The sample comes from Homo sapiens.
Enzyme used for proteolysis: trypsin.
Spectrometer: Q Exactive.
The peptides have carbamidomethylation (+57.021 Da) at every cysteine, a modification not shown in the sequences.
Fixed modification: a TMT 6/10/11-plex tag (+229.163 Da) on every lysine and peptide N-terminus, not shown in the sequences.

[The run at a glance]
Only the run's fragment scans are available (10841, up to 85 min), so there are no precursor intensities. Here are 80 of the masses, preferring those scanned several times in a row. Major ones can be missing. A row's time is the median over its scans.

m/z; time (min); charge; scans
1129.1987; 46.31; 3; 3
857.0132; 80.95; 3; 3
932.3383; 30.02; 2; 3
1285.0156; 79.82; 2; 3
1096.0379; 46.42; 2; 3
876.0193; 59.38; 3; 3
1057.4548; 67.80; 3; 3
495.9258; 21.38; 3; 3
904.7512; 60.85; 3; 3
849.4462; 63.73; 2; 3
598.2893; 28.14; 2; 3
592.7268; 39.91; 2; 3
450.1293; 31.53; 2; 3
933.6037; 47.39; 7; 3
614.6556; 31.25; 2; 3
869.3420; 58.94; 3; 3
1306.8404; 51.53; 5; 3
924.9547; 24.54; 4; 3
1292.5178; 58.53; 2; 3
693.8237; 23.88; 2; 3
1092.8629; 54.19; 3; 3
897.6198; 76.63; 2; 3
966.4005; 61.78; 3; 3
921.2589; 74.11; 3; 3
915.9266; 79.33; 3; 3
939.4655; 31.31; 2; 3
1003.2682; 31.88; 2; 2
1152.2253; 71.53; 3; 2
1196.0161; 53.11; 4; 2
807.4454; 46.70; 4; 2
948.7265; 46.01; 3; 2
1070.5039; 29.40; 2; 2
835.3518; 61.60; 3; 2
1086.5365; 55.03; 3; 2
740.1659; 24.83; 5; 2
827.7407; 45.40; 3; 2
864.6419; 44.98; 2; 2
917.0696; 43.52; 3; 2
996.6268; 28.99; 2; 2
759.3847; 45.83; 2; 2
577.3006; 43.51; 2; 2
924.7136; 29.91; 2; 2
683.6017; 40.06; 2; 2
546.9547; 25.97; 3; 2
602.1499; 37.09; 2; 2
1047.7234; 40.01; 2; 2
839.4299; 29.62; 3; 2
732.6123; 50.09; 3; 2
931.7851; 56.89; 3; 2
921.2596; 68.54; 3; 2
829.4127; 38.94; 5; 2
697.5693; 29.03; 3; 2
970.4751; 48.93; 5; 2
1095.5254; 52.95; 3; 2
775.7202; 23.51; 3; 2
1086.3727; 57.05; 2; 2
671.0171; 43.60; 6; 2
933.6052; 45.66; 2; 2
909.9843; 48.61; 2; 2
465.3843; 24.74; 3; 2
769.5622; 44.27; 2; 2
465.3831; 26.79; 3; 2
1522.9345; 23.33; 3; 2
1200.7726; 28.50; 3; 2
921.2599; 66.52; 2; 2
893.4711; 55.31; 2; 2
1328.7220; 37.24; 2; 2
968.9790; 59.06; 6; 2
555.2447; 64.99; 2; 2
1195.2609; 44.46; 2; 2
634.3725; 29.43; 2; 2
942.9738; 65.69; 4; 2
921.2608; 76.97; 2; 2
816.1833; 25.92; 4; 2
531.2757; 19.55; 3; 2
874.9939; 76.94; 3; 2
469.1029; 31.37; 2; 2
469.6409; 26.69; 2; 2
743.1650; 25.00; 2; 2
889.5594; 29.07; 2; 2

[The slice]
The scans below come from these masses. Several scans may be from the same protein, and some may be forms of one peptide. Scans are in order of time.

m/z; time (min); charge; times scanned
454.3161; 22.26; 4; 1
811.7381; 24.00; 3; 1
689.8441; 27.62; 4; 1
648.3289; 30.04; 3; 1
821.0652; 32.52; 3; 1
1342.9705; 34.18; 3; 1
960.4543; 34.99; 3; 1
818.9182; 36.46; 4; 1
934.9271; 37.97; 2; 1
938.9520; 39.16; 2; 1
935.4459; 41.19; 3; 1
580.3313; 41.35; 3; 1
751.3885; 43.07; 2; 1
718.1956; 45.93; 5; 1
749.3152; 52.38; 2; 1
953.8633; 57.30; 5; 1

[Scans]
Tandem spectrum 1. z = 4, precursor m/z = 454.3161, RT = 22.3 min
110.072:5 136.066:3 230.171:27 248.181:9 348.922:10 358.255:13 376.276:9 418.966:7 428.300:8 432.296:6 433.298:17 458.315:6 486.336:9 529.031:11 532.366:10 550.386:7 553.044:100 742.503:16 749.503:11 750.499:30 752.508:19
Leading candidate: QKKPLVGK
Match confidence: secure
Close rivals: nothing close
Annotated peaks: 230.171 cleaved tag | 358.255 b3+++ | 376.276 y1 | 428.300 b5+++ | 433.298 y2 | 532.366 y3 | 550.386 y6++ | 742.503 y5

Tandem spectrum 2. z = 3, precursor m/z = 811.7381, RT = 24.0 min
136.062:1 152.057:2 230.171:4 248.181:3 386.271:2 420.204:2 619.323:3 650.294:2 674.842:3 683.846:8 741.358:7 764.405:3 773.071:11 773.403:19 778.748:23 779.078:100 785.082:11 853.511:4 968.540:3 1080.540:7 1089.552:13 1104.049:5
Leading candidate: RVALS[Phospho]DDETKETENMR selected as M+1
Match confidence: probable
Close rivals: nothing close
Annotated peaks: 230.171 cleaved tag | 386.271 b1 | 420.204 y3 | 619.323 y8++ | 650.294 y5 | 674.842 y9-H2O++ | 683.846 y9++ | 741.358 y10++ | 778.748 prec-H3PO4+++ | 779.078 prec-H3PO4+++ M+1 | 853.511 b6-H3PO4 | 968.540 b7-H3PO4

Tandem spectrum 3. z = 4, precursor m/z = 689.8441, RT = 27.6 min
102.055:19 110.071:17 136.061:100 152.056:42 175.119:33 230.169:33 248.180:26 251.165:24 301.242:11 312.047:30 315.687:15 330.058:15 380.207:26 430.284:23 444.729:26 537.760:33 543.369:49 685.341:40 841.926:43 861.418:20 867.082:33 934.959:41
Leading candidate: SLLPEEDRNNVGEGEEEELGRR
Match confidence: probable
Close rivals: nothing close
Annotated peaks: 102.055 immonium E | 175.119 y1 | 230.169 cleaved tag | 251.165 y4++ | 315.687 y5++ | 380.207 y6++ | 430.284 b2 | 444.729 y7++ | 537.760 y9++ | 543.369 b3 | 685.341 prec-H2O++++ | 841.926 b13++ | 861.418 b21+++ | 934.959 b15++

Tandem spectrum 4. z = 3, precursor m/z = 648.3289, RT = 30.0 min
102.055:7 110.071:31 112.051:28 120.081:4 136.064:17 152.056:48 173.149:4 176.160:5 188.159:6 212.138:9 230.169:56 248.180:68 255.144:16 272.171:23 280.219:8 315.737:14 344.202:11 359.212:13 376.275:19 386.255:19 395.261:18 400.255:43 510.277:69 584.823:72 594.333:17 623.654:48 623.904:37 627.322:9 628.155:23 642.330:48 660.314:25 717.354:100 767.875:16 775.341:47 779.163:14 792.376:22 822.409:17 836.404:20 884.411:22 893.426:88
Leading candidate: EWDDWKDTHPR
Match confidence: secure
Close rivals: nothing close
Annotated peaks: 102.055 immonium E | 110.071 immonium H | 230.169 cleaved tag | 255.144 y2-NH3 | 272.171 y2 | 359.212 b1 | 510.277 y4 | 584.823 y7++ | 642.330 y8++ | 660.314 b3 | 717.354 b7++ | 767.875 b8++ | 775.341 b4 | 836.404 b9++

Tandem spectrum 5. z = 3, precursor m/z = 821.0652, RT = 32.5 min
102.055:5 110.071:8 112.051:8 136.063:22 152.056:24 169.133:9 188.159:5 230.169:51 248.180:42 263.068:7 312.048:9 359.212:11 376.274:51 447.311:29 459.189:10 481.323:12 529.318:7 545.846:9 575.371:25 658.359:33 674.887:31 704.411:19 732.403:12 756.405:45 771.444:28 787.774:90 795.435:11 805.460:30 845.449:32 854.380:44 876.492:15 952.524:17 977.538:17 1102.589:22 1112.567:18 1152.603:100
Leading candidate: SLS[Phospho]EQPVM[Oxidation]DTATATEQAK
Match confidence: favoured
Close rivals: S[Phospho]LSEQPVM[Oxidation]DTATATEQAK - outside chance
Annotated peaks for the leading candidate: 102.055 immonium E | 230.169 cleaved tag | 376.274 y1 | 447.311 y2 | 459.189 int(PVM[Oxidation]D) | 575.371 y3 | 704.411 y4 | 756.405 b5-H3PO4 | 805.460 y5 | 854.380 b5 | 876.492 y6 | 952.524 b7-H3PO4 | 977.538 y7

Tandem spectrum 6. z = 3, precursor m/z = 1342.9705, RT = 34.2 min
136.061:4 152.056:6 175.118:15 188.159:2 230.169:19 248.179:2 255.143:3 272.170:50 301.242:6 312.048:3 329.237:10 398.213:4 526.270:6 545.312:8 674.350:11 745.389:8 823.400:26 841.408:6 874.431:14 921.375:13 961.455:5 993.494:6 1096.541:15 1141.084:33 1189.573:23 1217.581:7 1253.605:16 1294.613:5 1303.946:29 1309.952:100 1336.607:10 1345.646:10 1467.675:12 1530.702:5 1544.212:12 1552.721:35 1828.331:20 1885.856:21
Leading candidate: VSEEAESQQQWDTSKGEQVSQNGLPAEQGS[Phospho]PR selected as M+2
Match confidence: secure
Close rivals: nothing close
Annotated peaks: 175.118 y1 | 230.169 cleaved tag | 255.143 y2-NH3 | 272.170 y2 | 301.242 a1 | 329.237 b1 | 398.213 y4-H3PO4 | 526.270 y5-H3PO4 | 545.312 b3 | 674.350 b4 | 745.389 b5 | 823.400 y8-H3PO4 | 874.431 b6 | 921.375 y8 | 961.455 b7 | 993.494 y10-H3PO4 | 1096.541 b15++ | 1141.084 y20-H3PO4++ | 1189.573 b17++ | 1217.581 b9 | 1253.605 b18++ | 1294.613 b19-NH3++ | 1336.607 prec-NH3+++ | 1345.646 b10

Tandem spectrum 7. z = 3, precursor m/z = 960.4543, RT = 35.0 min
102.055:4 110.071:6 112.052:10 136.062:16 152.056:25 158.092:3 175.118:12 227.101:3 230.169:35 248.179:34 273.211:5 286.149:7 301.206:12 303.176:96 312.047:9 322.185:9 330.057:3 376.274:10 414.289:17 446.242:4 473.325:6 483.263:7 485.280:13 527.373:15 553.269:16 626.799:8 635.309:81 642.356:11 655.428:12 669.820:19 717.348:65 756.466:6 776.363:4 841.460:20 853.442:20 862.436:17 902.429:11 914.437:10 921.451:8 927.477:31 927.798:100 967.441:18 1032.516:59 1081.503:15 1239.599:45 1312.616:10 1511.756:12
Leading candidate: ALIQTCLNSPDS[Phospho]PPRSDPTTDQR selected as M+1
Match confidence: probable
Close rivals: nothing close
Annotated peaks: 158.092 y1-NH3 | 175.118 y1 | 230.169 cleaved tag | 273.211 a1 | 286.149 y2-NH3 | 301.206 b1 | 303.176 y2 | 414.289 b2 | 527.373 b3 | 553.269 int(PPRSD) | 626.799 y11-NH3++ | 635.309 y11++ | 655.428 b4 | 669.820 y12-H3PO4++ | 717.348 y6 | 1032.516 b17-H3PO4++ | 1081.503 b17++ | 1239.599 b21-H3PO4++ | 1511.756 b12-H3PO4

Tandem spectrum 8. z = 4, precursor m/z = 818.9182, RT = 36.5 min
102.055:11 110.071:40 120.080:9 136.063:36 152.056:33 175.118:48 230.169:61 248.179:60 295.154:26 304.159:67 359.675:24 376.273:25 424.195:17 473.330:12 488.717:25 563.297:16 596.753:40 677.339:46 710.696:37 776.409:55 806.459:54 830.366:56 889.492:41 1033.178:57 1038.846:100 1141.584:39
Leading candidate: GFENVIHDKLPLQESEEEEREER selected as M+2
Match confidence: probable
Close rivals: GFENVIHDKLPLQ[Deamidated]ESEEEEREER selected as M+1 - outside chance
Annotated peaks for the leading candidate: 102.055 immonium E | 110.071 immonium H | 120.080 immonium F | 175.118 y1 | 230.169 cleaved tag | 295.154 y4++ | 304.159 y2 | 359.675 y5++ | 424.195 y6++ | 488.717 y7++ | 563.297 b3 | 596.753 y9++ | 677.339 b4 | 710.696 y15+++ | 776.409 b5 | 806.459 b10++ | 830.366 y13++ | 889.492 b6 | 1141.584 b8

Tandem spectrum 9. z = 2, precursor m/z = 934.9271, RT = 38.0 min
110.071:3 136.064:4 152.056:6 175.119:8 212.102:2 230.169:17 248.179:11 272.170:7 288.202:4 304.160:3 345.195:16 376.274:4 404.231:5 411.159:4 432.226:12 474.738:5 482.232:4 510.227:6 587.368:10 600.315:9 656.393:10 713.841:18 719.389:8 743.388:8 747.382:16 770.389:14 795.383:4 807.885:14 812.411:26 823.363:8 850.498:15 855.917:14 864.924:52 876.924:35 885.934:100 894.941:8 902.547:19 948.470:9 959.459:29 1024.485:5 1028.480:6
Leading candidate: DSPAFPDS[Phospho]PWRER
Match confidence: secure
Close rivals: nothing close
Annotated peaks: 175.119 y1 | 230.169 cleaved tag | 304.160 y2 | 345.195 b1 | 404.231 a2 | 432.226 b2 | 600.315 b4 | 713.841 y12-H3PO4++ | 719.389 a5 | 743.388 y5 | 747.382 b5 | 812.411 y6-H3PO4 | 885.934 prec-H3PO4++ | 959.459 b7 | 1024.485 y8-H3PO4 | 1028.480 b8-H3PO4

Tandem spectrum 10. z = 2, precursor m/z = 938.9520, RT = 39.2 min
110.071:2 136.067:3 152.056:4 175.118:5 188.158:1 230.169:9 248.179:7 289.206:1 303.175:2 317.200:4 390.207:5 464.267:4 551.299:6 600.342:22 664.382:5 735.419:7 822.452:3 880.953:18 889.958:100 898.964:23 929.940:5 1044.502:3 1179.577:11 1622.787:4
Leading candidate: SFSLASSSNS[Phospho]PISQR
Match confidence: favoured
Close rivals: SFSLASSS[Phospho]NSPISQR - outside chance; SFSLASS[Phospho]SNSPISQR - outside chance
Annotated peaks for the leading candidate: 175.118 y1 | 230.169 cleaved tag | 289.206 a1 | 303.175 y2 | 317.200 b1 | 390.207 y3 | 464.267 b2 | 551.299 b3 | 600.342 y5 | 664.382 b4 | 735.419 b5 | 822.452 b6 | 889.958 prec-H3PO4++ | 929.940 prec-H2O++ | 1044.502 y10-H3PO4 | 1179.577 b10-H3PO4

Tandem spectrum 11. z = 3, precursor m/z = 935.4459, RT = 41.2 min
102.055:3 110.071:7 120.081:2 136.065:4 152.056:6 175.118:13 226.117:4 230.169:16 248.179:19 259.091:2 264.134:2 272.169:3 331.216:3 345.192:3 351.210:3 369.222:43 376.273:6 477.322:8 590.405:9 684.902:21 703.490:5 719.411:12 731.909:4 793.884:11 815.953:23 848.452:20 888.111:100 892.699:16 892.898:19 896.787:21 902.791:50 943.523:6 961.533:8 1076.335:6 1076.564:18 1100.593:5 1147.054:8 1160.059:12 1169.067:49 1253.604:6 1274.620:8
Leading candidate: TSSTLEIDTEELTSTSSRTS[Phospho]PPR
Match confidence: uncertain
Close rivals: TSSTLEIDTEELTSTSS[Phospho]RTSPPR - outside chance; TSSTLEIDTEELTSTS[Phospho]SRTSPPR - outside chance; TSSTLEIDTEELTS[Phospho]TSSRTSPPR - outside chance
Annotated peaks for the leading candidate: 102.055 immonium E | 175.118 y1 | 230.169 cleaved tag | 272.169 y2 | 331.216 b1 | 351.210 y3-H2O | 369.222 y3 | 719.411 b5 | 848.452 b6 | 902.791 prec-H3PO4+++ | 943.523 b7-H2O | 961.533 b7 | 1076.564 b8

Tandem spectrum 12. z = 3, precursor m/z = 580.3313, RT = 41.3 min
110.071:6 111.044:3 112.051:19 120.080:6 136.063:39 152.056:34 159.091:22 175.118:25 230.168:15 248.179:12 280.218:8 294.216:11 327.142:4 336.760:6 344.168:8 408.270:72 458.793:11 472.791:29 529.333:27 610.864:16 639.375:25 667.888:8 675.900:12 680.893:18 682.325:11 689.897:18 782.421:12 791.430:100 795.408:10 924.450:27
Leading candidate: KLDELYGTWR
Match confidence: secure
Close rivals: nothing close
Annotated peaks: 159.091 immonium W | 175.118 y1 | 230.168 cleaved tag | 294.216 b1++ | 344.168 y2-NH3 | 408.270 b3++ | 472.791 b4++ | 529.333 b5++ | 610.864 b6++ | 639.375 b7++ | 680.893 b8-H2O++ | 682.325 y5 | 689.897 b8++ | 795.408 y6 | 924.450 y7

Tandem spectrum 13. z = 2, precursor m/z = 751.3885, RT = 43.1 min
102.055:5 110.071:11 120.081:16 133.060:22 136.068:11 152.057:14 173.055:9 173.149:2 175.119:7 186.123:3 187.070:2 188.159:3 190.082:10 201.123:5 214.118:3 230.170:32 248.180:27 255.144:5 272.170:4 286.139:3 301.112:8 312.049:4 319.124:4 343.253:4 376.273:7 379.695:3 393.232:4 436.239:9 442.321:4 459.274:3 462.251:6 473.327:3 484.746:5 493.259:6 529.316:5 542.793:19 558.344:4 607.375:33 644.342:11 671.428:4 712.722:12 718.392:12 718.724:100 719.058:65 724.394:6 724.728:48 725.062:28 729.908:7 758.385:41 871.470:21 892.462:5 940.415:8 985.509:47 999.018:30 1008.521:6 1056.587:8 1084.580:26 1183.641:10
Leading candidate: LGEDNINVVEGN
Match confidence: secure
Close rivals: nothing close
Annotated peaks: 102.055 immonium E | 133.060 y1 | 173.055 y2-NH3 | 190.082 y2 | 230.170 cleaved tag | 286.139 int(VEG) | 301.112 y3-H2O | 319.124 y3 | 343.253 b1 | 529.316 b3 | 644.342 b4 | 758.385 b5 | 871.470 b6 | 985.509 b7 | 1056.587 a8 | 1084.580 b8 | 1183.641 b9

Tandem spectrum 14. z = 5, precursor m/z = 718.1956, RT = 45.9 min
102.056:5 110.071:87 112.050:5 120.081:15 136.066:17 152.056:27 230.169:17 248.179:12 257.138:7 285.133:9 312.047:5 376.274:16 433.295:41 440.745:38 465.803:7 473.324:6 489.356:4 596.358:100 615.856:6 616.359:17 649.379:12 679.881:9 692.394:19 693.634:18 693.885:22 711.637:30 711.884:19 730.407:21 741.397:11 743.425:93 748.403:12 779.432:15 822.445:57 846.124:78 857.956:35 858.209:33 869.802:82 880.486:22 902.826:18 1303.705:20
Leading candidate: LKTEGNEQMKVENFEAAVHFYGK selected as M+1
Match confidence: probable
Close rivals: LKTEGNEQMKVEN[Deamidated]FEAAVHFYGK - outside chance
Annotated peaks for the leading candidate: 102.056 immonium E | 110.071 immonium H | 120.081 immonium F | 230.169 cleaved tag | 257.138 int(HF-CO) | 285.133 int(HF) | 376.274 y1 | 433.295 y2 | 440.745 y5++ | 465.803 b4++ | 596.358 y3 | 615.856 b7++ | 616.359 b10+++ | 649.379 b11+++ | 679.881 b8++ | 692.394 b12+++ | 730.407 b13+++ | 743.425 y4 | 779.432 b14+++ | 822.445 b15+++ | 846.124 b16+++ | 869.802 b17+++ | 880.486 y5 | 902.826 b18+++

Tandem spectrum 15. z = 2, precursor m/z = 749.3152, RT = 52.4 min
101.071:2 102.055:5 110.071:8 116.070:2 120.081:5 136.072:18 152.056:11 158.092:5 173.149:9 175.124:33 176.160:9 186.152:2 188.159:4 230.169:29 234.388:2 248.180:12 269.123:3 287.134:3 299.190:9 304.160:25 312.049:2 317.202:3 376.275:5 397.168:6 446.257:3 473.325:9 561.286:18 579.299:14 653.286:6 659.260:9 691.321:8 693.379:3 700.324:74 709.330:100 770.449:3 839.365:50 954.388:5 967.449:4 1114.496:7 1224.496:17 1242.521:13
Leading candidate: S[Phospho]FDWGYEER
Match confidence: secure
Close rivals: nothing close
Annotated peaks: 102.055 immonium E | 120.081 immonium F | 158.092 y1-NH3 | 230.169 cleaved tag | 287.134 y2-NH3 | 304.160 y2 | 397.168 b1 | 446.257 b2-H3PO4 | 561.286 b3-H3PO4 | 653.286 y5 | 659.260 b3 | 700.324 prec-H3PO4++ | 839.365 y6 | 954.388 y7 | 967.449 b6-H3PO4

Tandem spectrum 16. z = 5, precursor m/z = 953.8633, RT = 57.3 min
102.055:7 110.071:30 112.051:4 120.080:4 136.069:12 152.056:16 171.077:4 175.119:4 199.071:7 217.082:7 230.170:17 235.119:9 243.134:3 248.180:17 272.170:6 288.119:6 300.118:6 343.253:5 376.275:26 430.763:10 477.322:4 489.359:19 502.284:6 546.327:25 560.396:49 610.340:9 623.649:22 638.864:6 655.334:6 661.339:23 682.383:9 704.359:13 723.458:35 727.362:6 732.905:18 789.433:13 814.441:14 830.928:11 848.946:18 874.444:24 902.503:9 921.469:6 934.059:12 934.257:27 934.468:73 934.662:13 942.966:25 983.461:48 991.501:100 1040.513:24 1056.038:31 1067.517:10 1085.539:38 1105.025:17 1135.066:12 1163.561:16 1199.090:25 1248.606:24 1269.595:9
Leading candidate: IFEKDQGSTYS[Phospho]GDLESEAVSTPHSWEEELNHYALK selected as M+1
Match confidence: probable
Close rivals: IFEKDQGSTY[Phospho]SGDLESEAVSTPHSWEEELNHYALK selected as M+1 - outside chance
Annotated peaks for the leading candidate: 102.055 immonium E | 110.071 immonium H | 120.080 immonium F | 199.071 int(ES-H2O) | 217.082 int(ES) | 230.170 cleaved tag | 235.119 int(PH) | 243.134 int(LE) | 288.119 int(SEA) | 343.253 b1 | 376.275 y1 | 430.763 y5++ | 489.359 y2 | 546.327 b5++ | 560.396 y3 | 638.864 b7++ | 661.339 y14+++ | 682.383 b8++ | 723.458 y4 | 732.905 b9++ | 814.441 b10++ | 830.928 y11++ | 848.946 b11-H3PO4++ | 874.444 y12++ | 934.059 prec-H3PO4^5 | 934.257 prec-H3PO4^5 M+1 | 934.468 y13-NH3++ | 942.966 y13++ | 991.501 y14++ | 1056.038 b15-H3PO4++ | 1085.539 y16++ | 1105.025 b15++ | 1135.066 y17++

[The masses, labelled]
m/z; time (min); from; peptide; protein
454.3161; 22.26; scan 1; QKKPLVGK; RPL4
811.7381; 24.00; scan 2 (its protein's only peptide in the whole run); RVALS[Phospho]DDETKETENMR selected as M+1; POLD3 (rests on one peptide)
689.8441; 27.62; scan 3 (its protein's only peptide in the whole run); SLLPEEDRNNVGEGEEEELGRR; FHIP1B (rests on one peptide)
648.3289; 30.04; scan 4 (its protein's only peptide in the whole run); EWDDWKDTHPR; IGBP1C (or a close relative) (rests on one peptide)
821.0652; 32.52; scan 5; SLS[Phospho]EQPVM[Oxidation]DTATATEQAK (site uncertain); NELFE
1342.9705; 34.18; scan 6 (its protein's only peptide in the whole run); VSEEAESQQQWDTSKGEQVSQNGLPAEQGS[Phospho]PR selected as M+2; SPTBN1 (rests on one peptide)
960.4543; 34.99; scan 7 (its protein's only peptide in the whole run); ALIQTCLNSPDS[Phospho]PPRSDPTTDQR selected as M+1; SRF (rests on one peptide)
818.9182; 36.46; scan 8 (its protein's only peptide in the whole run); GFENVIHDKLPLQESEEEEREER selected as M+2; SP100 (rests on one peptide)
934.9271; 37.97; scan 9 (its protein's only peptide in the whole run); DSPAFPDS[Phospho]PWRER; INCENP (rests on one peptide)
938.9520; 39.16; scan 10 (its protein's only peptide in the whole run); SFSLASSSNS[Phospho]PISQR (site uncertain); OSBPL11 (rests on one peptide)
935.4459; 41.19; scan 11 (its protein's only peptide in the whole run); TSSTLEIDTEELTSTSSRTS[Phospho]PPR (uncertain); HECW2, if the peptide is right (rests on one peptide)
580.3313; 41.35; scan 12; KLDELYGTWR; RPL4
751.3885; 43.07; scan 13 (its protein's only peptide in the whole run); LGEDNINVVEGN; PRSS1 of Bos taurus, a contaminant (rests on one peptide)
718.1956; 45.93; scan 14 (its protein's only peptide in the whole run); LKTEGNEQMKVENFEAAVHFYGK selected as M+1; SGTA (rests on one peptide)
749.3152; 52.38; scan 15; S[Phospho]FDWGYEER; NELFE
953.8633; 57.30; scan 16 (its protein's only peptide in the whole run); IFEKDQGSTYS[Phospho]GDLESEAVSTPHSWEEELNHYALK selected as M+1 (site uncertain); ZMYM4 (rests on one peptide)

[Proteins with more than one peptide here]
- Scans 1 and 12: 2 peptides of Large ribosomal subunit protein uL4 (RPL4, P36578). These scans cover residues 259-268 and 392-399 of its 427 residues.
- Scans 5 and 15: 2 peptides of Negative elongation factor E (NELFE, P18615). These scans cover residues 49-66 and 165-173 of its 380 residues.